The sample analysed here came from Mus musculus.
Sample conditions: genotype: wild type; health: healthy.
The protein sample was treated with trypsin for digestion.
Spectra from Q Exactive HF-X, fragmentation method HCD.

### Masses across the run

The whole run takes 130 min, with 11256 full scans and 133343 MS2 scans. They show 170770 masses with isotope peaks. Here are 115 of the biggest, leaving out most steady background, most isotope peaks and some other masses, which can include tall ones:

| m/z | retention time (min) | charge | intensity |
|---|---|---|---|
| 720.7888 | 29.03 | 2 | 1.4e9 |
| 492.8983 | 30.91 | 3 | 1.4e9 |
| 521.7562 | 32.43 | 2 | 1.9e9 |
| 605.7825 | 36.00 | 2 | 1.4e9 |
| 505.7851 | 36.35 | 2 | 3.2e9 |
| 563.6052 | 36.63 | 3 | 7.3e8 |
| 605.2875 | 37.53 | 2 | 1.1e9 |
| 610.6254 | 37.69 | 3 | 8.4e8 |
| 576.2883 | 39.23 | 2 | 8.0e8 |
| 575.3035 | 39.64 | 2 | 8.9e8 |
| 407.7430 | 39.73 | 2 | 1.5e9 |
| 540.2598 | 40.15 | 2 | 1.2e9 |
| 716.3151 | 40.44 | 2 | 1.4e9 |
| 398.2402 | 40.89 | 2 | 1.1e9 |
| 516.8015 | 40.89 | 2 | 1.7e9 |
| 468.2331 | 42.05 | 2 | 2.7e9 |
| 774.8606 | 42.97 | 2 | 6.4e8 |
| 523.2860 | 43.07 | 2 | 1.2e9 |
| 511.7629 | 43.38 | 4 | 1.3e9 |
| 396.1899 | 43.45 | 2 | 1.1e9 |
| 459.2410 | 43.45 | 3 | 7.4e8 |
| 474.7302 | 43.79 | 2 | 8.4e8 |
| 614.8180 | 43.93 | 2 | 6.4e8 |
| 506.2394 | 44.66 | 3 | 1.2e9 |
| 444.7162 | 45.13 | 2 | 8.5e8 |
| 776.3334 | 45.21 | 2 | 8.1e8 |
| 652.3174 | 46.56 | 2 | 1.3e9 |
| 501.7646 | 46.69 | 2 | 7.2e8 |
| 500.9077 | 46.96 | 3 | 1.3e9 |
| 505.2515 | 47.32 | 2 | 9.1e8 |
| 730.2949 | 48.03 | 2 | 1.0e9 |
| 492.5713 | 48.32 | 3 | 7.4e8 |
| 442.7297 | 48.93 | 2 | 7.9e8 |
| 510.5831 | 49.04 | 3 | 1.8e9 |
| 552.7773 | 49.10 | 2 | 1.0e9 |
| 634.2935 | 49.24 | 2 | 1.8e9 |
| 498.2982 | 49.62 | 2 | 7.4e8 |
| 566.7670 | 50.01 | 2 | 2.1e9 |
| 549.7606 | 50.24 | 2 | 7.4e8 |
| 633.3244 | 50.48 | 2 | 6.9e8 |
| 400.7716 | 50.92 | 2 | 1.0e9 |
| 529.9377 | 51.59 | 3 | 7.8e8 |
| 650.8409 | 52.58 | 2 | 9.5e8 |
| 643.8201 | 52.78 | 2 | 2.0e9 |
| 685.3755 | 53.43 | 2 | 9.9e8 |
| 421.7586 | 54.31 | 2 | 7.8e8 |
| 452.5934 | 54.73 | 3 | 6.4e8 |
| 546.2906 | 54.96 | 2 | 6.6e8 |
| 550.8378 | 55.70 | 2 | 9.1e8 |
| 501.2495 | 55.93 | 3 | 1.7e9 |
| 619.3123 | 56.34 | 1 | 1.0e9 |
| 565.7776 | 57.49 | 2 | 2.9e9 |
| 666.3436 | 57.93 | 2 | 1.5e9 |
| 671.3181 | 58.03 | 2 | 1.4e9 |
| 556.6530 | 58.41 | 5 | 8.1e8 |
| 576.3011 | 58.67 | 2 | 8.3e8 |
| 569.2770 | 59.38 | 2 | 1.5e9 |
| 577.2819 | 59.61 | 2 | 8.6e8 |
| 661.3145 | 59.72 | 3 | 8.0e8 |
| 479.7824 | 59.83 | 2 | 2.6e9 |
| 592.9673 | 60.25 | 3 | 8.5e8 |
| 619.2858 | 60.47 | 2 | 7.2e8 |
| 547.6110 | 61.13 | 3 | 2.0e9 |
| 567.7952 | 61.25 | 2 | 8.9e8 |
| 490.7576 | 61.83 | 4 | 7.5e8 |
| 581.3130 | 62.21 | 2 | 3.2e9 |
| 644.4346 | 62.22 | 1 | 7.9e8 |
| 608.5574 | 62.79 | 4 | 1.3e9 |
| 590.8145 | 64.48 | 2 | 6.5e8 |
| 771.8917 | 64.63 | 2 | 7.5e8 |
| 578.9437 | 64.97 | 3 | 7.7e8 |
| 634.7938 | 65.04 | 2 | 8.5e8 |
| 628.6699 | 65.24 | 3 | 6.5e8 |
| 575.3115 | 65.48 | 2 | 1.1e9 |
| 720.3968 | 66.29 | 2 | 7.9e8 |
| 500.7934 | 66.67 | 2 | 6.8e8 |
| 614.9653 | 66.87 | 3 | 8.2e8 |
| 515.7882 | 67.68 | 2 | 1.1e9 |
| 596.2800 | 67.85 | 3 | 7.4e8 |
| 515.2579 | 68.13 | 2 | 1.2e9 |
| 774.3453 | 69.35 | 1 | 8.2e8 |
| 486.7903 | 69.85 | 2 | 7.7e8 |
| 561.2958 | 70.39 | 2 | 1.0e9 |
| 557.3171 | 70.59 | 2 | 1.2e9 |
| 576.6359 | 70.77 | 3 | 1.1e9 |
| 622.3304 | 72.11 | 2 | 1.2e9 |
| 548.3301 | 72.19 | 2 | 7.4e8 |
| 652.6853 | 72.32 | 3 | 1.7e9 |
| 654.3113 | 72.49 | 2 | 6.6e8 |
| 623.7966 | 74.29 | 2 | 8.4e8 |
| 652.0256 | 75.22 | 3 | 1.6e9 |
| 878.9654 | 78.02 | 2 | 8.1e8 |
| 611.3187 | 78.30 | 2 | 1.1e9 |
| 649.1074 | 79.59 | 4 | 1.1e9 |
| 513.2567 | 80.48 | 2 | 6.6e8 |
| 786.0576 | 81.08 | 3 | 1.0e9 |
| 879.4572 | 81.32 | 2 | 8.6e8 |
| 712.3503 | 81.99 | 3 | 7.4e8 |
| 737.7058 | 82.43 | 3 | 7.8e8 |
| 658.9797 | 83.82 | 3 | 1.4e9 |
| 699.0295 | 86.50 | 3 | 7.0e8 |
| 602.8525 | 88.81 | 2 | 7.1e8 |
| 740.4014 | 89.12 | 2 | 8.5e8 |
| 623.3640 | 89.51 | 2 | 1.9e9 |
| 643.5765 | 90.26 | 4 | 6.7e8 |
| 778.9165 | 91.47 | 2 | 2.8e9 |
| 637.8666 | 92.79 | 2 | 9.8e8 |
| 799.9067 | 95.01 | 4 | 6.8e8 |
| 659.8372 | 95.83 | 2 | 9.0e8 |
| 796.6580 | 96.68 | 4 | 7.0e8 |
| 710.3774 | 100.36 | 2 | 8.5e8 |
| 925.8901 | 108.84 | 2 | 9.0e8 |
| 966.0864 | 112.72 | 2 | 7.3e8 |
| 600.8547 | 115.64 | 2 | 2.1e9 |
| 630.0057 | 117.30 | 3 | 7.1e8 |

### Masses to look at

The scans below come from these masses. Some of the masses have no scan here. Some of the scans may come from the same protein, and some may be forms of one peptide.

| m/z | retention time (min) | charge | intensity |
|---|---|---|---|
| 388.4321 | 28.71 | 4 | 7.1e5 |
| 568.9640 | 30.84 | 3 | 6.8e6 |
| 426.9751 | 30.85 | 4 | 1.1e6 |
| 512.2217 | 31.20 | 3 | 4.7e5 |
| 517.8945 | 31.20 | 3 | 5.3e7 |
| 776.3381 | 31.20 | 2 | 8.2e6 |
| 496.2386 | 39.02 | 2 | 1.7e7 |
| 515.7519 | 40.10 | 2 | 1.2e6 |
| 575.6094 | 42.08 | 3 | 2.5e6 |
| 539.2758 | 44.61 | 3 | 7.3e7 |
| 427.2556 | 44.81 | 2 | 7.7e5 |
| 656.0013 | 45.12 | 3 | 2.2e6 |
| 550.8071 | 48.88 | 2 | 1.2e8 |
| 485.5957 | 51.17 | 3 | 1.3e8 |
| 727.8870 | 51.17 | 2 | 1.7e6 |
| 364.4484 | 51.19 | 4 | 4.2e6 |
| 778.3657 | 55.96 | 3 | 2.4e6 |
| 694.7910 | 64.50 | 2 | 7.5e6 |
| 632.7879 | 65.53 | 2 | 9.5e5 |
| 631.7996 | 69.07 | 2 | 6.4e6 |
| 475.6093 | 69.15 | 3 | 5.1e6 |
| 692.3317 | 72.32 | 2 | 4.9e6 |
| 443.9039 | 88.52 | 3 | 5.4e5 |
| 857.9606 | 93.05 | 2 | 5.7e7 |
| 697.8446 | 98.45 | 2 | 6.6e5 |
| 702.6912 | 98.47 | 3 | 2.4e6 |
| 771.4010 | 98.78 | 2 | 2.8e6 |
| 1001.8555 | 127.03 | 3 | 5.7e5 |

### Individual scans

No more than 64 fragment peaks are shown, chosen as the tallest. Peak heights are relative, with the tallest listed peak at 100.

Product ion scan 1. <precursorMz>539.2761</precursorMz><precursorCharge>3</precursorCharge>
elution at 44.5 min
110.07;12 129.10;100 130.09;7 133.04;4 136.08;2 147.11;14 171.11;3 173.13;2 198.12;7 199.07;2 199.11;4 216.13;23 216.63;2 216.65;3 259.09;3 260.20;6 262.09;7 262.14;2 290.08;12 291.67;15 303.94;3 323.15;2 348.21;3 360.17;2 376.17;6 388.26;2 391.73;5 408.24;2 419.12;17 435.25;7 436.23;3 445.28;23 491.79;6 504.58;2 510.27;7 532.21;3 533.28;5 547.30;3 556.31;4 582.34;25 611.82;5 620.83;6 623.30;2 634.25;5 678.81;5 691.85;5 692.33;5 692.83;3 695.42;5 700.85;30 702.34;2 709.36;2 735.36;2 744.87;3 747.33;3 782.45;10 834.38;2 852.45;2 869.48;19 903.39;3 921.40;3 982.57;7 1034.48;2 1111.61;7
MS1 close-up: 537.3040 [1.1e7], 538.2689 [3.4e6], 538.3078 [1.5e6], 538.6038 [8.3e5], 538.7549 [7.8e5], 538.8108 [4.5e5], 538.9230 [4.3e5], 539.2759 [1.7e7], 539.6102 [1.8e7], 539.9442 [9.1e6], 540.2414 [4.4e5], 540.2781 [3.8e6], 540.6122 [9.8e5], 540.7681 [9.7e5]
Leading candidate: SKC[Carbamidomethyl]EELSSLHGQLK
Probability: 0.99
Competing matches: none
Ion assignments:
| m/z | ion |
|---|---|
| 147.11 | y1 |
| 260.20 | y2 |
| 388.26 | y3 |
| 445.28 | y4 |
| 582.34 | y5 |
| 291.67 | y5^2 |
| 695.42 | y6 |
| 348.21 | y6^2 |
| 782.45 | y7 |
| 391.73 | y7^2 |
| 869.48 | y8 |
| 435.25 | y8^2 |
| 982.57 | y9 |
| 491.79 | y9^2 |
| 1111.61 | y10 |
| 556.31 | y10^2 |
| 620.83 | y11^2 |
| 700.85 | y12^2 |
| 510.27 | y13^3 |
| 216.13 | b2 |
| 376.17 | b3 |
| 634.25 | b5 |
| 921.40 | b8 |
| 1034.48 | b9 |
| 678.81 | b12^2 |
| 735.36 | b13^2 |
| 129.10 | y1-H2O |
| 130.09 | y1-NH3 |
| 852.45 | y8-NH3 |
| 547.30 | y10-H2O^2 |
| 611.82 | y11-H2O^2 |
| 691.85 | y12-H2O^2 |
| 692.33 | y12-NH3^2 |
| 198.12 | b2-H2O |
| 199.11 | b2-NH3 |
| 903.39 | b8-H2O |
| 533.28 | precursor-H2O^3 |
| 259.09 | int EE |
| 262.09 | int C[Carbamidomethyl]E-CO |
| 290.08 | int C[Carbamidomethyl]E |
| 323.15 | int HGQ |
| 419.12 | int C[Carbamidomethyl]EE |
| 436.23 | int LHGQ |
| 532.21 | int C[Carbamidomethyl]EEL |
| 110.07 | imm H |
| 133.04 | imm C(cam) |

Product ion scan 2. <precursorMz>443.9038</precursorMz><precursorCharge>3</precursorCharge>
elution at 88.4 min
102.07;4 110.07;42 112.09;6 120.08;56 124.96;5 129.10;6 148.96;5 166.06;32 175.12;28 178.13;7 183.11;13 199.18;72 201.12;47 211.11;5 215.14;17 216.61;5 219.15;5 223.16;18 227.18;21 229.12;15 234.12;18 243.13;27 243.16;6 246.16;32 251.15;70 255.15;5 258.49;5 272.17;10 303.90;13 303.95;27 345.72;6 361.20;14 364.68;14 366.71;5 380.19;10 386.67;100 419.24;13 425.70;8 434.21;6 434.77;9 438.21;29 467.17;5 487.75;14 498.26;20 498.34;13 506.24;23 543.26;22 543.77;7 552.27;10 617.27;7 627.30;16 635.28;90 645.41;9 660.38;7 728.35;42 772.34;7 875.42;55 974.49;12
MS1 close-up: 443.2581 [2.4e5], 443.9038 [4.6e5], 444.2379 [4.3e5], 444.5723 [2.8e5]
Leading candidate: LLEVFTEHWR
Probability: 0.99
Competing matches: none
Ion assignments:
| m/z | ion |
|---|---|
| 175.12 | y1 |
| 361.20 | y2 |
| 498.26 | y3 |
| 627.30 | y4 |
| 728.35 | y5 |
| 364.68 | y5^2 |
| 875.42 | y6 |
| 438.21 | y6^2 |
| 974.49 | y7 |
| 487.75 | y7^2 |
| 552.27 | y8^2 |
| 227.18 | b2 |
| 543.26 | y8-H2O^2 |
| 199.18 | a2 |
| 110.07 | imm H |
| 112.09 | imm R-NH3 |
| 120.08 | imm F |

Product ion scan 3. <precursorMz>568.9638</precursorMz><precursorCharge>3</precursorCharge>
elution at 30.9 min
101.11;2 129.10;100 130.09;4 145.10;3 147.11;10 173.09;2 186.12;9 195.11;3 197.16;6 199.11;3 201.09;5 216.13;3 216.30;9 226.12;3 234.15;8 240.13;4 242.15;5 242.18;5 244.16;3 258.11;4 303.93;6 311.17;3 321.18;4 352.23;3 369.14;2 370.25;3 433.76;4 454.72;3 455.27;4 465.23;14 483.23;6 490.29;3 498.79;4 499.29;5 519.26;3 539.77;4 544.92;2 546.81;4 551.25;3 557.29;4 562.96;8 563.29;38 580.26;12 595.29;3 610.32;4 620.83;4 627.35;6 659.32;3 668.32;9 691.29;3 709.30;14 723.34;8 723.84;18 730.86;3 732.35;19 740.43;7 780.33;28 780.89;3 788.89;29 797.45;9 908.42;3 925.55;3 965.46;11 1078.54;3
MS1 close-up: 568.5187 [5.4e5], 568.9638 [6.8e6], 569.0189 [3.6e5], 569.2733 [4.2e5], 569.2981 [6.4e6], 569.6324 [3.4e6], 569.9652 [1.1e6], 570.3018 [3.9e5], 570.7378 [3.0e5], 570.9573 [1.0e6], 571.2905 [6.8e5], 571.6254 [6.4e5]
Leading candidate: KLQEQLGKAEDGSSSK
Probability: 0.99
Competing matches: none
Ion assignments:
| m/z | ion |
|---|---|
| 147.11 | y1 |
| 234.15 | y2 |
| 321.18 | y3 |
| 465.23 | y5 |
| 580.26 | y6 |
| 709.30 | y7 |
| 780.33 | y8 |
| 908.42 | y9 |
| 454.72 | y9^2 |
| 965.46 | y10 |
| 483.23 | y10^2 |
| 1078.54 | y11 |
| 539.77 | y11^2 |
| 668.32 | y13^2 |
| 732.35 | y14^2 |
| 788.89 | y15^2 |
| 242.18 | b2 |
| 370.25 | b3 |
| 499.29 | b4 |
| 627.35 | b5 |
| 740.43 | b6 |
| 797.45 | b7 |
| 925.55 | b8 |
| 498.79 | b9^2 |
| 620.83 | b11^2 |
| 129.10 | y1-H2O |
| 130.09 | y1-NH3 |
| 216.13 | y2-H2O |
| 691.29 | y7-H2O |
| 595.29 | y12-NH3^2 |
| 659.32 | y13-H2O^2 |
| 723.34 | y14-H2O^2 |
| 723.84 | y14-NH3^2 |
| 352.23 | b3-H2O |
| 610.32 | b5-NH3 |
| 490.29 | b9-NH3^2 |
| 101.11 | a1 |
| 562.96 | precursor-H2O^3 |
| 563.29 | precursor-NH3^3 |
| 173.09 | int AE-CO |
| 186.12 | int GK |
| 201.09 | int AE |
| 242.15 | int LQ |
| 258.11 | int QE |

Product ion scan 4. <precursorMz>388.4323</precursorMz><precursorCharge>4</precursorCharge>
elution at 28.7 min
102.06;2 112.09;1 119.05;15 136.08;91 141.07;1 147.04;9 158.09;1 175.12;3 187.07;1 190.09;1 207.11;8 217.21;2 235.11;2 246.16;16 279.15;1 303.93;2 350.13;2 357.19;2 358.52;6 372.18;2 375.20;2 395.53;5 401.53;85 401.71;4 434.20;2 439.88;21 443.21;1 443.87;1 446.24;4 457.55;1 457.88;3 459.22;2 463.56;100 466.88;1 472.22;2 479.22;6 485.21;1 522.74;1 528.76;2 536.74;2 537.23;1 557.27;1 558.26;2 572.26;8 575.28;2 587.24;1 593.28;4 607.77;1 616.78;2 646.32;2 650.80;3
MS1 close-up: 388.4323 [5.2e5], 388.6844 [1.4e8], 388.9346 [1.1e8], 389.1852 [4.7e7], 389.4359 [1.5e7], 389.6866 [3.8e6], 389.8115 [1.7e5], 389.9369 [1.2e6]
Leading candidate: no confident match

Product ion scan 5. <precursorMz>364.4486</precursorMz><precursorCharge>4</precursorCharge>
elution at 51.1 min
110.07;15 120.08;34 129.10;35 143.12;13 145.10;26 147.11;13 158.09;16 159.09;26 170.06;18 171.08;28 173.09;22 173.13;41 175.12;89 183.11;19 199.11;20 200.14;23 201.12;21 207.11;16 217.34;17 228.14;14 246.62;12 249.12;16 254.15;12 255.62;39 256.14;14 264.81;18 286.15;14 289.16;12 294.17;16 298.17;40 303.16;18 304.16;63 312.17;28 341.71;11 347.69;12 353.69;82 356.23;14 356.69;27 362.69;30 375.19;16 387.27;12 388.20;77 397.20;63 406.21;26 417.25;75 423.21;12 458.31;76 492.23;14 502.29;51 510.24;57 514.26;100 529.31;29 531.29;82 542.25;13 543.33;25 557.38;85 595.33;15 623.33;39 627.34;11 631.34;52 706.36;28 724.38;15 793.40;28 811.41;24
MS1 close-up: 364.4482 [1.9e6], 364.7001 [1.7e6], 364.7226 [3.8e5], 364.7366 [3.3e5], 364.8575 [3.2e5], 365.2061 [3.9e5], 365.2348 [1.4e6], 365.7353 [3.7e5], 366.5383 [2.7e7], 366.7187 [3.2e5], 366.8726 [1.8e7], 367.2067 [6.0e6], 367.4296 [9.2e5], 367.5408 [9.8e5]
Leading candidate: RHESLTSLNLER
Probability: 0.99
Competing matches: none
Ion assignments:
| m/z | ion |
|---|---|
| 175.12 | y1 |
| 304.16 | y2 |
| 417.25 | y3 |
| 531.29 | y4 |
| 294.17 | b2 |
| 423.21 | b3 |
| 510.24 | b4 |
| 255.62 | b4^2 |
| 623.33 | b5 |
| 312.17 | b5^2 |
| 724.38 | b6 |
| 362.69 | b6^2 |
| 811.41 | b7 |
| 406.21 | b7^2 |
| 158.09 | y1-NH3 |
| 286.15 | y2-H2O |
| 514.26 | y4-NH3 |
| 627.34 | y5-NH3 |
| 492.23 | b4-H2O |
| 246.62 | b4-H2O^2 |
| 303.16 | b5-H2O^2 |
| 706.36 | b6-H2O |
| 353.69 | b6-H2O^2 |
| 793.40 | b7-H2O |
| 397.20 | b7-H2O^2 |
| 595.33 | a5 |
| 173.13 | int SL-CO |
| 183.11 | int SL-H2O |
| 200.14 | int LN-CO |
| 201.12 | int SL |
| 228.14 | int LN |
| 110.07 | imm H |

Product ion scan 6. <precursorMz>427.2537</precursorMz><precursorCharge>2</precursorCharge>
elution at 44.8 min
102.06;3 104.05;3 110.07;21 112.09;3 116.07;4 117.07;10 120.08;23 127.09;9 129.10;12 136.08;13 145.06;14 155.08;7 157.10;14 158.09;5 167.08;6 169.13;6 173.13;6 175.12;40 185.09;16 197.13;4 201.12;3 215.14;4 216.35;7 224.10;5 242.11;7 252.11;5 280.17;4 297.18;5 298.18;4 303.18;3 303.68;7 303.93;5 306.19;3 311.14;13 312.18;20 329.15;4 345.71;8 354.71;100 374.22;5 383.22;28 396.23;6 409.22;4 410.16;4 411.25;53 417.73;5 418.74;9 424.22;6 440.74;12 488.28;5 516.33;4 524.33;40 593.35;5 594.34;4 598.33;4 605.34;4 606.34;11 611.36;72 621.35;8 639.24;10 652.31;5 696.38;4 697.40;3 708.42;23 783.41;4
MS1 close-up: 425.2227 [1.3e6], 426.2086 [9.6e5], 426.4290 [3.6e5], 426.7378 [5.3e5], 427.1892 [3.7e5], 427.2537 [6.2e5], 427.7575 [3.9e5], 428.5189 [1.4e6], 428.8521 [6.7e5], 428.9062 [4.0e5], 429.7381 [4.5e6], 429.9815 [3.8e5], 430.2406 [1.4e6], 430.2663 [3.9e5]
Leading candidate: GVVFLYR
Probability: 0.35
Competing matches: none
Ion assignments:
| m/z | ion |
|---|---|
| 175.12 | y1 |
| 598.33 | y4 |
| 697.40 | y5 |
| 157.10 | b2 |
| 516.33 | b5 |
| 158.09 | y1-NH3 |
| 129.10 | a2 |
| 418.74 | precursor-NH3^2 |
| 112.09 | imm R-NH3 |
| 120.08 | imm F |
| 136.08 | imm Y |

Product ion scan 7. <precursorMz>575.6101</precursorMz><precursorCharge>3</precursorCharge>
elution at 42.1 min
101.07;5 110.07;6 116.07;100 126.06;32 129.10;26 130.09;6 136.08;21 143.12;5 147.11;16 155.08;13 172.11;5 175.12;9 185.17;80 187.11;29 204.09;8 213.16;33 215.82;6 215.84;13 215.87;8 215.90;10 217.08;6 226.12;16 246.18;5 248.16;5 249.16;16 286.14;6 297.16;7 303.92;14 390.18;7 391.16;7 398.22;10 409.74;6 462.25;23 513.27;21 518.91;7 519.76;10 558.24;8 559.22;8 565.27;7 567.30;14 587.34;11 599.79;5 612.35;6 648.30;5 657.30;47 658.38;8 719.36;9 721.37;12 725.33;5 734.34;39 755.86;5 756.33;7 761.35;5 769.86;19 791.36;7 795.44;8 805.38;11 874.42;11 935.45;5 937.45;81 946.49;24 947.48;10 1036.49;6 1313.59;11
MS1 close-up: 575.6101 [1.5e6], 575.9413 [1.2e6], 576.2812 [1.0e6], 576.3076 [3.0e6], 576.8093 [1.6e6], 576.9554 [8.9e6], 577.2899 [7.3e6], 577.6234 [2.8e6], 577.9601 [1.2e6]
Leading candidate: RKPDQTLDEDDPGAAP
Probability: 0.75
Competing matches: none
Ion assignments:
| m/z | ion |
|---|---|
| 116.07 | y1 |
| 187.11 | y2 |
| 599.79 | b10^2 |
| 1313.59 | b11 |
| 657.30 | b11^2 |
| 734.34 | b13^2 |
| 769.86 | b14^2 |
| 805.38 | b15^2 |
| 297.16 | y4-H2O |
| 648.30 | b11-H2O^2 |
| 725.33 | b13-H2O^2 |
| 761.35 | b14-NH3^2 |
| 226.12 | int PGA |
| 101.07 | imm Q |

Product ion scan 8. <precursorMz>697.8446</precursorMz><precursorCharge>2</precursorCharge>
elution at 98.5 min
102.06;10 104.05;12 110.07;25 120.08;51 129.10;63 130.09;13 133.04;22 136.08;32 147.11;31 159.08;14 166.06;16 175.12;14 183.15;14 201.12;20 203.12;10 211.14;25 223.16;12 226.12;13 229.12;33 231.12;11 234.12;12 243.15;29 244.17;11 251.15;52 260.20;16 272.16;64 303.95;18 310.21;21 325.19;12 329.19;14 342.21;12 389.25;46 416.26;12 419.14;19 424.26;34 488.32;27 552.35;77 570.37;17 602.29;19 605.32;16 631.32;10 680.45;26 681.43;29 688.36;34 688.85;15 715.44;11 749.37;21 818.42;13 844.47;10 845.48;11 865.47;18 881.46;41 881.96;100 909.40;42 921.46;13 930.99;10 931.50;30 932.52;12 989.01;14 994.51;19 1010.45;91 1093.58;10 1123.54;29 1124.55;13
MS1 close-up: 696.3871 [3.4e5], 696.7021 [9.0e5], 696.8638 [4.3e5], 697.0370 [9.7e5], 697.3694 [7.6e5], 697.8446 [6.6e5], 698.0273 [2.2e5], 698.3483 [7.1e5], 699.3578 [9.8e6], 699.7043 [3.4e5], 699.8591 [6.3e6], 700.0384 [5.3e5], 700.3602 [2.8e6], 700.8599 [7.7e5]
Leading candidate: TGLLTC[Carbamidomethyl]FSWGPR
Probability: 0.90
Competing matches: none
Ion assignments:
| m/z | ion |
|---|---|
| 175.12 | y1 |
| 329.19 | y3 |
| 749.37 | y6 |
| 909.40 | y7 |
| 1010.45 | y8 |
| 159.08 | b2 |
| 272.16 | b3 |
| 1123.54 | b10 |
| 244.17 | a3 |
| 688.85 | precursor-H2O^2 |
| 120.08 | imm F |
| 133.04 | imm C(cam) |

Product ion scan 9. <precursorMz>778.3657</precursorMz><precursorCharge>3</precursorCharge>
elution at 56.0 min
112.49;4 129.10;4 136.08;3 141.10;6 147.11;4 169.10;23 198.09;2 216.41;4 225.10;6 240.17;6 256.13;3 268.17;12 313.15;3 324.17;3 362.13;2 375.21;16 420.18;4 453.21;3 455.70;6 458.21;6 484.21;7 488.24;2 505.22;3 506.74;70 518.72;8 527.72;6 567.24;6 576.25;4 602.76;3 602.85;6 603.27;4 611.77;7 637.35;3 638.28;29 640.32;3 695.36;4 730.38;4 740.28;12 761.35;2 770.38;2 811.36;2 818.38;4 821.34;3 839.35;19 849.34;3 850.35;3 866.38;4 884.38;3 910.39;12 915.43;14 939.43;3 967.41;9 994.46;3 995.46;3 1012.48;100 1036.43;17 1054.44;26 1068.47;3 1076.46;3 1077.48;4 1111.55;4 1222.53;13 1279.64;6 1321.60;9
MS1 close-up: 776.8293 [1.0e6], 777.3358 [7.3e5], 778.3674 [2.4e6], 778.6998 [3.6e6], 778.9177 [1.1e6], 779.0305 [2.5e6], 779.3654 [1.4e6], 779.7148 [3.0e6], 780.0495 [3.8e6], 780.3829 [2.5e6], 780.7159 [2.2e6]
Leading candidate: SHVEDGDVAGSPAVPPAEQDPMK
Probability: 0.99
Competing matches: none
Ion assignments:
| m/z | ion |
|---|---|
| 147.11 | y1 |
| 375.21 | y3 |
| 818.38 | y7 |
| 915.43 | y8 |
| 458.21 | y8^2 |
| 1012.48 | y9 |
| 506.74 | y9^2 |
| 1111.55 | y10 |
| 1279.64 | y12 |
| 640.32 | y12^2 |
| 225.10 | b2 |
| 324.17 | b3 |
| 453.21 | b4 |
| 740.28 | b7 |
| 839.35 | b8 |
| 420.18 | b8^2 |
| 910.39 | b9 |
| 455.70 | b9^2 |
| 967.41 | b10 |
| 484.21 | b10^2 |
| 1054.44 | b11 |
| 527.72 | b11^2 |
| 576.25 | b12^2 |
| 1222.53 | b13 |
| 611.77 | b13^2 |
| 1321.60 | b14 |
| 129.10 | y1-H2O |
| 994.46 | y9-H2O |
| 995.46 | y9-NH3 |
| 821.34 | b8-H2O |
| 1036.43 | b11-H2O |
| 518.72 | b11-H2O^2 |
| 567.24 | b12-H2O^2 |
| 602.76 | b13-H2O^2 |
| 811.36 | a8 |
| 141.10 | int PA-CO |
| 169.10 | int PA |
| 256.13 | int SPA |
| 268.17 | int PAV |
| 313.15 | int AGSP |
| 638.28 | int PPAEQD |

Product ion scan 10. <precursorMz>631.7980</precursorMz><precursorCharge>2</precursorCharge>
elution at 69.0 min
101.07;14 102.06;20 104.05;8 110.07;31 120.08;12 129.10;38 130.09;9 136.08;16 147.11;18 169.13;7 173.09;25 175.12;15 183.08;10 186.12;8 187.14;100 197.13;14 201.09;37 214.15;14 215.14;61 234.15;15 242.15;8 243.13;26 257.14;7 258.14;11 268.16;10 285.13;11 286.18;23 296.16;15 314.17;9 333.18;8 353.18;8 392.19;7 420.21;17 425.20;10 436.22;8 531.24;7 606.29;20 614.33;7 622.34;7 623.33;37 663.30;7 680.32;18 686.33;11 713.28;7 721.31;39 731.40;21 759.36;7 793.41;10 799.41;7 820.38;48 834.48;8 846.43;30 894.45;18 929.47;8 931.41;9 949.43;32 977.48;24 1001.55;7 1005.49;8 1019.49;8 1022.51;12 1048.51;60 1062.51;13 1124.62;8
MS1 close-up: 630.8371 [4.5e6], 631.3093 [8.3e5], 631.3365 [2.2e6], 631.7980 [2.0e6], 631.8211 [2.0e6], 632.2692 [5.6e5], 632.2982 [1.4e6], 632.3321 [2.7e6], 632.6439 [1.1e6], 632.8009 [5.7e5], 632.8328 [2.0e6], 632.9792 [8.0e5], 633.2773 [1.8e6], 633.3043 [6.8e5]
Leading candidate: EALEVDWSGEK
Probability: 0.99
Competing matches: none
Ion assignments:
| m/z | ion |
|---|---|
| 147.11 | y1 |
| 333.18 | y3 |
| 420.21 | y4 |
| 606.29 | y5 |
| 721.31 | y6 |
| 820.38 | y7 |
| 949.43 | y8 |
| 1062.51 | y9 |
| 201.09 | b2 |
| 314.17 | b3 |
| 129.10 | y1-H2O |
| 130.09 | y1-NH3 |
| 258.14 | y2-H2O |
| 931.41 | y8-H2O |
| 183.08 | b2-H2O |
| 296.16 | b3-H2O |
| 425.20 | b4-H2O |
| 102.06 | a1 |
| 173.09 | a2 |
| 286.18 | a3 |
Apparently also in the isolation window: QLQTLFQEEK, charge 2, m/z 632.33; its peaks: b2 242.15, y5 680.32, b6 731.40, y6 793.41, y7 894.45, y8 1022.51

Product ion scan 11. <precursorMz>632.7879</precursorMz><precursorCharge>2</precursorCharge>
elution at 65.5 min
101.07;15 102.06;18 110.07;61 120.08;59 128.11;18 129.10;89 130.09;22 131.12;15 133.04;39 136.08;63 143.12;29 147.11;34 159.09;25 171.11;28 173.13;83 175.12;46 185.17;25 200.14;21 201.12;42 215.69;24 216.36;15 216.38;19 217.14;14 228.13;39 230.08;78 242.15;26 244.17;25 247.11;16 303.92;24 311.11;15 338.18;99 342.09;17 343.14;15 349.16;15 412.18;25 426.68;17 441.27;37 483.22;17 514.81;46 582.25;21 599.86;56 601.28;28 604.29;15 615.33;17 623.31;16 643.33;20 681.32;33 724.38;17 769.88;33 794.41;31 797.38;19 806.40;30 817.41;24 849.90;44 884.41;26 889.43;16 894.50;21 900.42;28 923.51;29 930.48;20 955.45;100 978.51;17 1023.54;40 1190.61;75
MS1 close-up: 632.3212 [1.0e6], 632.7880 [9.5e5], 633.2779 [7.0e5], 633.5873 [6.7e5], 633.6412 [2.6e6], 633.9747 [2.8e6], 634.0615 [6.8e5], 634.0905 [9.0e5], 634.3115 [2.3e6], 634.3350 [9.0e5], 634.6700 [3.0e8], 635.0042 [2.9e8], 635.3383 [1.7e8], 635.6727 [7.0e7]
Leading candidate: EDDVYSMLHR
Probability: 0.40
Competing matches: none
Ion assignments:
| m/z | ion |
|---|---|
| 175.12 | y1 |
| 643.33 | y5 |
| 806.40 | y6 |
| 342.09 | b3-H2O |
| 102.06 | a1 |
| 110.07 | imm H |
| 136.08 | imm Y |

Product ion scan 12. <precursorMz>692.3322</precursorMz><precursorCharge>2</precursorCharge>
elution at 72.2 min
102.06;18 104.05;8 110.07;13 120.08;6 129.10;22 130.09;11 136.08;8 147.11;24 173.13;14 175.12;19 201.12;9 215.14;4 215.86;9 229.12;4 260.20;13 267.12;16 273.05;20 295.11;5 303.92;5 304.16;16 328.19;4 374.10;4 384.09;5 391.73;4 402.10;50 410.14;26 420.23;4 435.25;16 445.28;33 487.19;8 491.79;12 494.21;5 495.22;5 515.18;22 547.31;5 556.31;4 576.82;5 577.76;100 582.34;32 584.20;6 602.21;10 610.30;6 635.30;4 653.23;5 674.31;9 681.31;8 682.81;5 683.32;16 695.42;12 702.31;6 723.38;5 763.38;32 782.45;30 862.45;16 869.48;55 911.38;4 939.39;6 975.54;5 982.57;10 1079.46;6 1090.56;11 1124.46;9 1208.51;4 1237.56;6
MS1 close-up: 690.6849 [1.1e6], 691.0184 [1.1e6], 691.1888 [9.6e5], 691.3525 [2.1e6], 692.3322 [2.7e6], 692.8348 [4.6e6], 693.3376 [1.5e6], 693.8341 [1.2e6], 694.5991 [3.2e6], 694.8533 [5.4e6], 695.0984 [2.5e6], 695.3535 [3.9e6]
Compared with scan 1, the neutral mass is about 232.16 Da lighter. The peaks in common include that scan's y6, y7, y7^2, y8, y8^2, y9, y9^2 and y10^2. Shifted by that mass: scan 1's b5 to 402.10 (b3 here).
Leading candidate: C[Pyro-carbamidomethyl]EELSSLHGQLK
Probability: 0.75
Competing matches: none
Ion assignments:
| m/z | ion |
|---|---|
| 147.11 | y1 |
| 260.20 | y2 |
| 445.28 | y4 |
| 582.34 | y5 |
| 695.42 | y6 |
| 782.45 | y7 |
| 391.73 | y7^2 |
| 869.48 | y8 |
| 435.25 | y8^2 |
| 982.57 | y9 |
| 491.79 | y9^2 |
| 556.31 | y10^2 |
| 273.05 | b2 |
| 402.10 | b3 |
| 515.18 | b4 |
| 602.21 | b5 |
| 939.39 | b8 |
| 1124.46 | b10 |
| 1237.56 | b11 |
| 129.10 | y1-H2O |
| 130.09 | y1-NH3 |
| 547.31 | y10-H2O^2 |
| 384.09 | b3-H2O |
| 584.20 | b5-H2O |
| 374.10 | a3 |
| 487.19 | a4 |
| 683.32 | precursor-H2O^2 |
| 173.13 | int LS-CO |
| 201.12 | int LS |
| 102.06 | imm E |
| 110.07 | imm H |

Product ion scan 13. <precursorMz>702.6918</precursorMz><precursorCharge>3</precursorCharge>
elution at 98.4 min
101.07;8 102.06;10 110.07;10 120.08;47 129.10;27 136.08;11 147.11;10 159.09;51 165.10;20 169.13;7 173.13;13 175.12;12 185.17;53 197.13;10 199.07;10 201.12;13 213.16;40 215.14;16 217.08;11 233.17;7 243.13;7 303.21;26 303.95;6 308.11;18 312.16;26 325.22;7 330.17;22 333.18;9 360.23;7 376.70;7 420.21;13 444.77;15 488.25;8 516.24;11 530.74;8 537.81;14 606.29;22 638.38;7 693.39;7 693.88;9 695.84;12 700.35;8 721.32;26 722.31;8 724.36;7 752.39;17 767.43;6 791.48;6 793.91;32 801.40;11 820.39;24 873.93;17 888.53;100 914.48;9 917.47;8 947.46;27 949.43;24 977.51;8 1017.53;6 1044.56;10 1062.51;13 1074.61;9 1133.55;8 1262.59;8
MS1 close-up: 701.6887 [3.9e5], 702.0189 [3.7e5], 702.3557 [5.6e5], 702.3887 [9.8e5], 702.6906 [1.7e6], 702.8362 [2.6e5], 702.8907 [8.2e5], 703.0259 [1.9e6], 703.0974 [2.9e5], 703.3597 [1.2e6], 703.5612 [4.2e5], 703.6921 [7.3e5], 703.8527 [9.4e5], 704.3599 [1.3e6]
Relative to scan 10, this peptide measures about 843.47 Da heavier. The peaks in common include that scan's y1, y3, y4, y5, y6, y7, y8 and y9. Shifted by that mass: scan 10's b2 to 1044.56 (b9 here).
Leading candidate: VLFC[Carbamidomethyl]PVKEALEVDWSGEK
Probability: 0.99
Competing matches: none
Ion assignments:
| m/z | ion |
|---|---|
| 147.11 | y1 |
| 333.18 | y3 |
| 420.21 | y4 |
| 606.29 | y5 |
| 721.32 | y6 |
| 820.39 | y7 |
| 949.43 | y8 |
| 1062.51 | y9 |
| 1133.55 | y10 |
| 1262.59 | y11 |
| 695.84 | y12^2 |
| 793.91 | y14^2 |
| 873.93 | y15^2 |
| 947.46 | y16^2 |
| 213.16 | b2 |
| 360.23 | b3 |
| 1044.56 | b9 |
| 693.39 | b12^2 |
| 129.10 | y1-H2O |
| 185.17 | a2 |
| 169.13 | int PV-CO |
| 197.13 | int PV |
| 215.14 | int LE-CO |
| 243.13 | int LE |
| 308.11 | int FC[Carbamidomethyl] |
| 325.22 | int PVK |
| 638.38 | int PVKEAL |
| 102.06 | imm E |
| 120.08 | imm F |
| 159.09 | imm W |
| 693.88 | b12^2 M+1 |
Apparently also in the isolation window: ESLWPFLIDKR, charge 2, m/z 702.39; its peaks: y1 175.12, b2 217.08, y2 303.21, b3 330.17, b4 516.24, y6 791.48, y7 888.53, y8 1074.61

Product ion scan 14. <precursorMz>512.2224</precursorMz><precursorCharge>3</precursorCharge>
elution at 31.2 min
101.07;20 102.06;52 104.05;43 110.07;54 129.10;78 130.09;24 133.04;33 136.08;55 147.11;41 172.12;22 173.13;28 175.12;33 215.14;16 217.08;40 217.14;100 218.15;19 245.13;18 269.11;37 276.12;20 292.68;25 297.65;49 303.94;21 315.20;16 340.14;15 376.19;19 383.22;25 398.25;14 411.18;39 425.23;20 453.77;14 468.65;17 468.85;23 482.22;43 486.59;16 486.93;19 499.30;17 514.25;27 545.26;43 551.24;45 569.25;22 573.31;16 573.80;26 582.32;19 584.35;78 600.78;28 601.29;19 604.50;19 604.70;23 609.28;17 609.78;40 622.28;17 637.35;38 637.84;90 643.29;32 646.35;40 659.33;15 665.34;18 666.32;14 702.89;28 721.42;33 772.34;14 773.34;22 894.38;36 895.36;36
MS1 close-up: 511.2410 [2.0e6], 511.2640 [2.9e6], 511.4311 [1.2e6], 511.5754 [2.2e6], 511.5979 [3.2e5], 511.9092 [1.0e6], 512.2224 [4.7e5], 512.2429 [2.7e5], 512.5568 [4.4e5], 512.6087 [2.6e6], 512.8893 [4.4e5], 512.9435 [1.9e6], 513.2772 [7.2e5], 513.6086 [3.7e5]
Leading candidate: HMAAASAEC[Carbamidomethyl]QN[Ammonia-loss]YAK
Probability: 0.45
Competing matches: HMAAASAEC[Carbamidomethyl]Q[Ammonia-loss]NYAK, probability 0.30
Same sequence; the site is what is uncertain.
Ion assignments (top candidate):
| m/z | ion |
|---|---|
| 147.11 | y1 |
| 218.15 | y2 |
| 895.36 | y7 |
| 269.11 | b2 |
| 340.14 | b3 |
| 411.18 | b4 |
| 482.22 | b5 |
| 569.25 | b6 |
| 129.10 | y1-H2O |
| 130.09 | y1-NH3 |
| 551.24 | b6-H2O |
| 276.12 | b6-H2O^2 |
| 622.28 | b7-H2O |
| 101.07 | imm Q |
| 102.06 | imm E |
| 104.05 | imm M |
| 110.07 | imm H |
| 133.04 | imm C(cam) |
| 136.08 | imm Y |

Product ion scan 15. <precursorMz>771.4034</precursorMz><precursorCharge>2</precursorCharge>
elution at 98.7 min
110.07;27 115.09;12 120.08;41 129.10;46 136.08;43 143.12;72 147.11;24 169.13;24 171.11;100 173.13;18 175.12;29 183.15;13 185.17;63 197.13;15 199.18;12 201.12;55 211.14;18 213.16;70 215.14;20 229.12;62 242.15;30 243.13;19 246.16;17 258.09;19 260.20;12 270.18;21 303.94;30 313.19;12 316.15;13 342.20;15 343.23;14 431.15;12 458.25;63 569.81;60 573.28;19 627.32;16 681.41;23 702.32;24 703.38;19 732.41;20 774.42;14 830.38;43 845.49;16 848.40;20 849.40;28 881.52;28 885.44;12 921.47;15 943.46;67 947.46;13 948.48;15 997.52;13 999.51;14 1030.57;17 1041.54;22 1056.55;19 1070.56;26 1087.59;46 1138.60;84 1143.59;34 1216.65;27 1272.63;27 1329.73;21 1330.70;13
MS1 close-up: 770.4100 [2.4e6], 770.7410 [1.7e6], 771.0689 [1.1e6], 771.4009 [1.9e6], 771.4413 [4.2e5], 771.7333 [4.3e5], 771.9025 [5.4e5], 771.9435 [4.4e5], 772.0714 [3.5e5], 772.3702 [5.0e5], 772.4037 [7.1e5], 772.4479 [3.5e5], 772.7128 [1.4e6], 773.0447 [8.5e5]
Leading candidate: AVVESLLQEDPWR
Probability: 0.99
Competing matches: none
Ion assignments:
| m/z | ion |
|---|---|
| 175.12 | y1 |
| 458.25 | y3 |
| 573.28 | y4 |
| 702.32 | y5 |
| 830.38 | y6 |
| 943.46 | y7 |
| 1056.55 | y8 |
| 1143.59 | y9 |
| 1272.63 | y10 |
| 171.11 | b2 |
| 270.18 | b3 |
| 143.12 | a2 |
| 316.15 | int VES |

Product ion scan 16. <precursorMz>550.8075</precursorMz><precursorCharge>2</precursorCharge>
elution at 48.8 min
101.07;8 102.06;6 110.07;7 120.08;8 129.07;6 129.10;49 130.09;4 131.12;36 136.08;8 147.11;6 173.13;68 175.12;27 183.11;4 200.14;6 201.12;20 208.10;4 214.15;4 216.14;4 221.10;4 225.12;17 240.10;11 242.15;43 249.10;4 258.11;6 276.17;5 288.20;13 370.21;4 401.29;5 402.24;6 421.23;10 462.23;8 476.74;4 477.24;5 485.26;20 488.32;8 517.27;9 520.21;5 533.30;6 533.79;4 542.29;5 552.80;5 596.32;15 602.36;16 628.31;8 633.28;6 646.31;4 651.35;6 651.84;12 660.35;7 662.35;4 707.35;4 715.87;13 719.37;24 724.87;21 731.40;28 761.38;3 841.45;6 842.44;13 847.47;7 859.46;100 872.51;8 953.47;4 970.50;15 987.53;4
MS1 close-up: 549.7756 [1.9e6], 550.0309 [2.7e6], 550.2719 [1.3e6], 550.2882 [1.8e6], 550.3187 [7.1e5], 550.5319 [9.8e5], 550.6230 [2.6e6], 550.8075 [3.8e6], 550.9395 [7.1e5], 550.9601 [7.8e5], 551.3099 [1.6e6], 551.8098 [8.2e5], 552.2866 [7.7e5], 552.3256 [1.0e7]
Leading candidate: LQQENSILR
Probability: 0.99
Competing matches: none
Ion assignments:
| m/z | ion |
|---|---|
| 175.12 | y1 |
| 288.20 | y2 |
| 401.29 | y3 |
| 488.32 | y4 |
| 602.36 | y5 |
| 731.40 | y6 |
| 859.46 | y7 |
| 987.53 | y8 |
| 242.15 | b2 |
| 370.21 | b3 |
| 841.45 | y7-H2O |
| 842.44 | y7-NH3 |
| 421.23 | y7-H2O^2 |
| 970.50 | y8-NH3 |
| 485.26 | y8-H2O^2 |
| 225.12 | b2-NH3 |
| 214.15 | a2 |
| 542.29 | precursor-NH3^2 |
| 173.13 | int SI-CO |
| 183.11 | int SI-H2O |
| 201.12 | int SI |
| 240.10 | int QE-H2O |
| 258.11 | int QE |
| 101.07 | imm Q |
| 102.06 | imm E |

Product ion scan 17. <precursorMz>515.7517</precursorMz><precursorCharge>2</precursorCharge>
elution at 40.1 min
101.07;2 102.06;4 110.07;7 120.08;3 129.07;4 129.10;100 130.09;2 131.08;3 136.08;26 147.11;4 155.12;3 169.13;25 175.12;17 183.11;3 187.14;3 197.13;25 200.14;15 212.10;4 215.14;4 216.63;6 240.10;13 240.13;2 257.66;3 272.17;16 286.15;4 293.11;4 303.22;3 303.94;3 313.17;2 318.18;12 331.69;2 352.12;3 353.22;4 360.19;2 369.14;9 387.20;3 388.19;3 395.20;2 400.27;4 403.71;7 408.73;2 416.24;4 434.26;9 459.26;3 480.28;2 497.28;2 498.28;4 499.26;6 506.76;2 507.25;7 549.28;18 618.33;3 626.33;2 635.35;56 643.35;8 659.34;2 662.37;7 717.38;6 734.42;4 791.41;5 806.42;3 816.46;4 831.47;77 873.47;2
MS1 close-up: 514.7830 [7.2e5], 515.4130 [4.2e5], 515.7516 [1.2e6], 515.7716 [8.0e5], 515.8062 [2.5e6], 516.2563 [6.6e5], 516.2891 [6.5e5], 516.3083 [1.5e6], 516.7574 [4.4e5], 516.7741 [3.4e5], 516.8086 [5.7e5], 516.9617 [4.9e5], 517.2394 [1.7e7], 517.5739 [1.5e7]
Leading candidate: [Gln->pyro-Glu]-QQEIDMKR
Probability: 0.99
Competing matches: none
Ion assignments:
| m/z | ion |
|---|---|
| 175.12 | y1 |
| 303.22 | y2 |
| 434.26 | y3 |
| 549.28 | y4 |
| 662.37 | y5 |
| 331.69 | y5^2 |
| 791.41 | y6 |
| 240.10 | b2 |
| 369.14 | b3 |
| 416.24 | y3-H2O |
| 387.20 | y6-H2O^2 |
| 352.12 | b3-NH3 |
| 212.10 | a2 |
| 101.07 | imm Q |
| 102.06 | imm E |

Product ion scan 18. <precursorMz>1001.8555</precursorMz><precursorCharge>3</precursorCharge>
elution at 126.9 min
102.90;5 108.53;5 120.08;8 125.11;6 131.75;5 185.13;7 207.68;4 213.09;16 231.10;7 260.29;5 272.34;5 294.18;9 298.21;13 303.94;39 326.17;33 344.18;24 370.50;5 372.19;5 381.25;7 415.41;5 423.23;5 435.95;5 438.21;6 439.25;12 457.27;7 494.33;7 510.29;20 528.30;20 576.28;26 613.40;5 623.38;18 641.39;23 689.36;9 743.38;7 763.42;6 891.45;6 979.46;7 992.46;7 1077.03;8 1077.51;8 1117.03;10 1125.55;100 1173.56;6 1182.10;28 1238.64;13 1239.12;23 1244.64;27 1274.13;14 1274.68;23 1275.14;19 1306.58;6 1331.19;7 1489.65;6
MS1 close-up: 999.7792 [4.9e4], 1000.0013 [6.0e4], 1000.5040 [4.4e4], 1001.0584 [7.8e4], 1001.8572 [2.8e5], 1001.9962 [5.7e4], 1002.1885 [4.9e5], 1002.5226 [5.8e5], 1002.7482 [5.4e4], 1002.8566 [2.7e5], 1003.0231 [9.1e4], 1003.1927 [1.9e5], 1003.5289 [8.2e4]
Leading candidate: ETLLALLPGLSISAHQNYAEW[Dioxidation]LQEFK
Probability: 0.30
Competing matches: none
Ion assignments:
| m/z | ion |
|---|---|
| 294.18 | y2 |
| 423.23 | y3 |
| 1077.03 | y18^2 |
| 1125.55 | y19^2 |
| 1182.10 | y20^2 |
| 1238.64 | y21^2 |
| 1274.13 | y22^2 |
| 231.10 | b2 |
| 344.18 | b3 |
| 457.27 | b4 |
| 528.30 | b5 |
| 641.39 | b6 |
| 1117.03 | y19-NH3^2 |
| 1173.56 | y20-NH3^2 |
| 213.09 | b2-H2O |
| 326.17 | b3-H2O |
| 439.25 | b4-H2O |
| 510.29 | b5-H2O |
| 623.38 | b6-H2O |
| 185.13 | int LA |
| 298.21 | int LLA |
| 381.25 | int LLPG |
| 120.08 | imm F |

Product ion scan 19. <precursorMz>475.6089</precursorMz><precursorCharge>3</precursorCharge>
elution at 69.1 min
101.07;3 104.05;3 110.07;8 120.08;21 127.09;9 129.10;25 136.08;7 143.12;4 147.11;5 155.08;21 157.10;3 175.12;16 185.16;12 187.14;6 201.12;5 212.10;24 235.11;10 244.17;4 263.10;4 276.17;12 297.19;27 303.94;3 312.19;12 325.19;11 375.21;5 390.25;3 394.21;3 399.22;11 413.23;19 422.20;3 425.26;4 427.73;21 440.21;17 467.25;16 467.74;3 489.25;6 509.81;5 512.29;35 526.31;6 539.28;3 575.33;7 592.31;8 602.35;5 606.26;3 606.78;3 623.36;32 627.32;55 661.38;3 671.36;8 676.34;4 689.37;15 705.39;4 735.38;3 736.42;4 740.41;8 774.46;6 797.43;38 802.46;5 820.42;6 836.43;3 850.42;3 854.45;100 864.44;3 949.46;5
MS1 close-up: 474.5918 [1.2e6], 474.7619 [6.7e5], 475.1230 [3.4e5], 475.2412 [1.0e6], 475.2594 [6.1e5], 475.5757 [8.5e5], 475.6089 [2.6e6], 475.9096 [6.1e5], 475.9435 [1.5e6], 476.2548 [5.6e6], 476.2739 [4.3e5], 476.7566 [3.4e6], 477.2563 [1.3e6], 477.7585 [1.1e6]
Leading candidate: RFQGLSLPTHLR
Probability: 0.99
Competing matches: none
Ion assignments:
| m/z | ion |
|---|---|
| 175.12 | y1 |
| 425.26 | y3 |
| 526.31 | y4 |
| 623.36 | y5 |
| 312.19 | y5^2 |
| 489.25 | b4 |
| 602.35 | b5 |
| 689.37 | b6 |
| 802.46 | b7 |
| 671.36 | b6-H2O |
| 661.38 | a6 |
| 774.46 | a7 |
| 101.07 | imm Q |
| 110.07 | imm H |
| 120.08 | imm F |

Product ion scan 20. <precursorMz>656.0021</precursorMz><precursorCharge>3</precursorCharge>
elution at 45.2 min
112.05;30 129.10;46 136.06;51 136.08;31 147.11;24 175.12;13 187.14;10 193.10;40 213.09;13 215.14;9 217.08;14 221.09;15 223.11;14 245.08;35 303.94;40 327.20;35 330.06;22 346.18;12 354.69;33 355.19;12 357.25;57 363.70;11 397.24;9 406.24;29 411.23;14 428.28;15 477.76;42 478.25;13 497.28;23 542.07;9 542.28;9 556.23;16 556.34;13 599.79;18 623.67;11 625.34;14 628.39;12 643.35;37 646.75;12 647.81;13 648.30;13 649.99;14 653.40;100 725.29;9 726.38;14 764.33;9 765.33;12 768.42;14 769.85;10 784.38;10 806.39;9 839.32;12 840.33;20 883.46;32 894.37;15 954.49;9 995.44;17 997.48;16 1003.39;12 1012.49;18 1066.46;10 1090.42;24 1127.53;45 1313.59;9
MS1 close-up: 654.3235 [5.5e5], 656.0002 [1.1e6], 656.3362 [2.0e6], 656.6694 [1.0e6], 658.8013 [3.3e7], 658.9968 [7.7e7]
Leading candidate: RKPDQTLDEDDPGAAPLK
Probability: 0.99
Competing matches: none
Ion assignments:
| m/z | ion |
|---|---|
| 147.11 | y1 |
| 357.25 | y3 |
| 428.28 | y4 |
| 556.34 | y6 |
| 653.40 | y7 |
| 327.20 | y7^2 |
| 768.42 | y8 |
| 883.46 | y9 |
| 1012.49 | y10 |
| 1127.53 | y11 |
| 497.28 | b4 |
| 625.34 | b5 |
| 726.38 | b6 |
| 363.70 | b6^2 |
| 954.49 | b8 |
| 477.76 | b8^2 |
| 542.28 | b9^2 |
| 599.79 | b10^2 |
| 1313.59 | b11 |
| 769.85 | b14^2 |
| 129.10 | y1-H2O |
| 354.69 | b6-H2O^2 |
| 355.19 | b6-NH3^2 |
| 411.23 | b7-H2O^2 |
| 648.30 | b11-H2O^2 |
| 649.99 | precursor-H2O^3 |
| 187.14 | int TL-CO |
| 213.09 | int PD |
| 215.14 | int TL |
| 217.08 | int DE-CO |
| 245.08 | int DE |

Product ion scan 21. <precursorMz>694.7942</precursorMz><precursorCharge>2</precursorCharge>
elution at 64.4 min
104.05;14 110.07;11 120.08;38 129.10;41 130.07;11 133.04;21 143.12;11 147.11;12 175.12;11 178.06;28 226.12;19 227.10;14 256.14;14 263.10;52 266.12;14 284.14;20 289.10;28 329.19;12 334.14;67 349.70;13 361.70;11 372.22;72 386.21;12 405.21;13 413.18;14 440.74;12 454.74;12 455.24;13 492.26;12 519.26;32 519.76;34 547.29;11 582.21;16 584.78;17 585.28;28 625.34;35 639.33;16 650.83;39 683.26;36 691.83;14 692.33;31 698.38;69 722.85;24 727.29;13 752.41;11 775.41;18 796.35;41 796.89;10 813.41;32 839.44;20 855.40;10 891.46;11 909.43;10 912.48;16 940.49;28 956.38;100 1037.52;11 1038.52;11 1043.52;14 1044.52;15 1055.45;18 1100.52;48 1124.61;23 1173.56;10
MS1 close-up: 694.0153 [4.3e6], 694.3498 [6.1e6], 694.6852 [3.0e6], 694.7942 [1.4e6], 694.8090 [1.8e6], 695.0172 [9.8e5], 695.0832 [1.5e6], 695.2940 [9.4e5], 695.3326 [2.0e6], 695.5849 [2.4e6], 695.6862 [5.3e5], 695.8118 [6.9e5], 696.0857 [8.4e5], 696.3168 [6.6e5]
Leading candidate: FDAVC[Carbamidomethyl]LTC[Carbamidomethyl]C[Carbamidomethyl]SR
Probability: 0.99
Competing matches: none
Ion assignments:
| m/z | ion |
|---|---|
| 175.12 | y1 |
| 582.21 | y4 |
| 683.26 | y5 |
| 796.35 | y6 |
| 956.38 | y7 |
| 1055.45 | y8 |
| 263.10 | b2 |
| 334.14 | b3 |
| 120.08 | imm F |
| 133.04 | imm C(cam) |
Apparently also in the isolation window: KRNPEPWEMVDPTQPQK, charge 3, m/z 694.01; its peaks: y1 147.11, y3 372.22, b5 625.34, y6 698.38, y7 813.41, y8 912.48, b8 1037.52, y9 1043.52

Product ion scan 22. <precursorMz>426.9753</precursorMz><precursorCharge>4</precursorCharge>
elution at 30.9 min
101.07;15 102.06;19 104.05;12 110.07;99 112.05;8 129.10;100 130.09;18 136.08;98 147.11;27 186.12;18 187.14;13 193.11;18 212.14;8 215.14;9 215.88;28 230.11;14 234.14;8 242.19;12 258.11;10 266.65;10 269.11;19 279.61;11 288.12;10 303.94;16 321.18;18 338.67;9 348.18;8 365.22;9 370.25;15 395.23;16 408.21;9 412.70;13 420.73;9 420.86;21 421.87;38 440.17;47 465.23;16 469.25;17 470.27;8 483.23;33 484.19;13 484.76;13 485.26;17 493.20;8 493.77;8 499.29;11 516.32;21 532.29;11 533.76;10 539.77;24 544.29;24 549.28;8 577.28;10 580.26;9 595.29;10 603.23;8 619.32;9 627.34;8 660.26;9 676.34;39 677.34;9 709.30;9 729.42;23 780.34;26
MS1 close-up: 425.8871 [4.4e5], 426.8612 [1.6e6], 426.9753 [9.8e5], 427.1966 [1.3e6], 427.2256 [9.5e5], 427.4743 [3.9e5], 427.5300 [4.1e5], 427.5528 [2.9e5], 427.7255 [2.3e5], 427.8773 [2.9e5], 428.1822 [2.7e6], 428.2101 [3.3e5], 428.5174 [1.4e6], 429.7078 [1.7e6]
The same neutral mass as scan 3, in a different charge state and at about the same time. The peaks in common include scan 3's y2, y3, y5, y6, y7, y8, y10^2 and y11^2.
Leading candidate: KLQEQLGKAEDGSSSK
Probability: 0.99
Competing matches: none
Ion assignments:
| m/z | ion |
|---|---|
| 147.11 | y1 |
| 234.14 | y2 |
| 321.18 | y3 |
| 408.21 | y4 |
| 465.23 | y5 |
| 580.26 | y6 |
| 709.30 | y7 |
| 780.34 | y8 |
| 483.23 | y10^2 |
| 539.77 | y11^2 |
| 242.19 | b2 |
| 370.25 | b3 |
| 499.29 | b4 |
| 627.34 | b5 |
| 129.10 | y1-H2O |
| 130.09 | y1-NH3 |
| 595.29 | y12-NH3^2 |
| 101.07 | imm Q |
| 102.06 | imm E |
Apparently also in the isolation window: HMNGYGSHTFK, charge 3, m/z 426.86; its peaks: b2 269.11, y3 395.23, b4 440.17, y4 532.29, b5 603.23, y5 619.32, b6 660.26, y6 676.34

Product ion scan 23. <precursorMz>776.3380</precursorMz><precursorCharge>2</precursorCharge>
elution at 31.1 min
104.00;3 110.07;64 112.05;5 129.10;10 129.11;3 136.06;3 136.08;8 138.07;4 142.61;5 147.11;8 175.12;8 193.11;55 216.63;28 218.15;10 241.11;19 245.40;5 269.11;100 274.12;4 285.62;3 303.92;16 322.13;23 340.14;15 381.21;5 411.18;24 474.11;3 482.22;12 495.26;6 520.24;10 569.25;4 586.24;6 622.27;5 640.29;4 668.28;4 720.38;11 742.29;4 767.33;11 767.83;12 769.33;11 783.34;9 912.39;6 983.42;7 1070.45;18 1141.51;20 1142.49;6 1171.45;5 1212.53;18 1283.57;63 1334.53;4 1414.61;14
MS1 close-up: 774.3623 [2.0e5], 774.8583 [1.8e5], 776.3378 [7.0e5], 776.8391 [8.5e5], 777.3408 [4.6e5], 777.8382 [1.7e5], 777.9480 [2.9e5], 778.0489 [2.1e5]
Leading candidate: HMAAASAEC[Carbamidomethyl]QNYAK
Probability: 0.99
Competing matches: none
Ion assignments:
| m/z | ion |
|---|---|
| 147.11 | y1 |
| 218.15 | y2 |
| 381.21 | y3 |
| 495.26 | y4 |
| 783.34 | y6 |
| 912.39 | y7 |
| 983.42 | y8 |
| 1070.45 | y9 |
| 1212.53 | y11 |
| 1283.57 | y12 |
| 1414.61 | y13 |
| 269.11 | b2 |
| 340.14 | b3 |
| 411.18 | b4 |
| 482.22 | b5 |
| 569.25 | b6 |
| 640.29 | b7 |
| 769.33 | b8 |
| 1171.45 | b11 |
| 586.24 | b11^2 |
| 1334.53 | b12 |
| 129.10 | y1-H2O |
| 322.13 | b3-H2O |
| 241.11 | a2 |
| 767.33 | precursor-H2O^2 |
| 767.83 | precursor-NH3^2 |
| 274.12 | int MAA |
| 110.07 | imm H |
| 136.08 | imm Y |

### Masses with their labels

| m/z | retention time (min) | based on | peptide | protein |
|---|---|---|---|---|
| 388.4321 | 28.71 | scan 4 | unknown | - |
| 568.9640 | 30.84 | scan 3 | KLQEQLGKAEDGSSSK | Rrbp1 |
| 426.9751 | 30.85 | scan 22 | KLQEQLGKAEDGSSSK | Rrbp1 |
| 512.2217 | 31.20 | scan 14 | HMAAASAEC[Carbamidomethyl]QN[Ammonia-loss]YAK (only a guess) | Rrbp1, if the peptide is right |
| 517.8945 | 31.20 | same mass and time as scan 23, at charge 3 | HMAAASAEC[Carbamidomethyl]QNYAK | Rrbp1 |
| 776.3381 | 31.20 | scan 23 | HMAAASAEC[Carbamidomethyl]QNYAK | Rrbp1 |
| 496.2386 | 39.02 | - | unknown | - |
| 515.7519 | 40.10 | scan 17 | [Gln->pyro-Glu]-QQEIDMKR | Myo6 |
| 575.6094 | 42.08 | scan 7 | RKPDQTLDEDDPGAAP (uncertain) | Bsg, if the peptide is right |
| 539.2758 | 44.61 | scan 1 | SKC[Carbamidomethyl]EELSSLHGQLK | Rrbp1 |
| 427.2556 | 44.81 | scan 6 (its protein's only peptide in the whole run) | GVVFLYR (only a guess) | Bcan, if the peptide is right (rests on one peptide) |
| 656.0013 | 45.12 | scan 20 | RKPDQTLDEDDPGAAPLK | Bsg |
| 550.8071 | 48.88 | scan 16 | LQQENSILR | Rrbp1 |
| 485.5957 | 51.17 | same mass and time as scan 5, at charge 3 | RHESLTSLNLER | Fam162a |
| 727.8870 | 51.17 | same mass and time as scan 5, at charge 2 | RHESLTSLNLER | Fam162a |
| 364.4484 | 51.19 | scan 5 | RHESLTSLNLER | Fam162a |
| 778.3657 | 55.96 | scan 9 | SHVEDGDVAGSPAVPPAEQDPMK | Rrbp1 |
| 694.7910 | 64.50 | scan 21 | FDAVC[Carbamidomethyl]LTC[Carbamidomethyl]C[Carbamidomethyl]SR | Sae1 |
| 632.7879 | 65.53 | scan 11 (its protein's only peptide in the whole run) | EDDVYSMLHR (only a guess) | Ctdspl, if the peptide is right (rests on one peptide) |
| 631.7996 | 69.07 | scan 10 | EALEVDWSGEK | Sae1 |
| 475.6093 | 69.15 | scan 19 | RFQGLSLPTHLR | Mrpl39 |
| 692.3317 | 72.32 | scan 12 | C[Pyro-carbamidomethyl]EELSSLHGQLK (uncertain) | Rrbp1, if the peptide is right |
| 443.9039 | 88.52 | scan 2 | LLEVFTEHWR | Gbf1 |
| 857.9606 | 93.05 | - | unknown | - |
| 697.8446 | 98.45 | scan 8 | TGLLTC[Carbamidomethyl]FSWGPR | Uncharacterized protein C2orf72 homolog (Q9CYS6) |
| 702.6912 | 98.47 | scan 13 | VLFC[Carbamidomethyl]PVKEALEVDWSGEK | Sae1 |
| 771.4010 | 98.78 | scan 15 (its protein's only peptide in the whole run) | AVVESLLQEDPWR | Hnf1a (rests on one peptide) |
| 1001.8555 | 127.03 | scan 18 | ETLLALLPGLSISAHQNYAEW[Dioxidation]LQEFK (only a guess) | Rrbp1, if the peptide is right |

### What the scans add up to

- Scans 1, 3, 9, 16, 22 and 23: 5 peptides of Ribosome-binding protein 1 (Rrbp1, Q99PL5). These scans cover residues 1001-1009, 1134-1147, 1407-1420, 1462-1484 and 1585-1600 of its 1605 residues. Scans 12, 14 and 18 may belong here too.
- Scans 10, 13 and 21: 3 peptides of SUMO-activating enzyme subunit 1 (Sae1, Q9R1T2). These scans cover residues 130-140 and 215-232 of its 350 residues.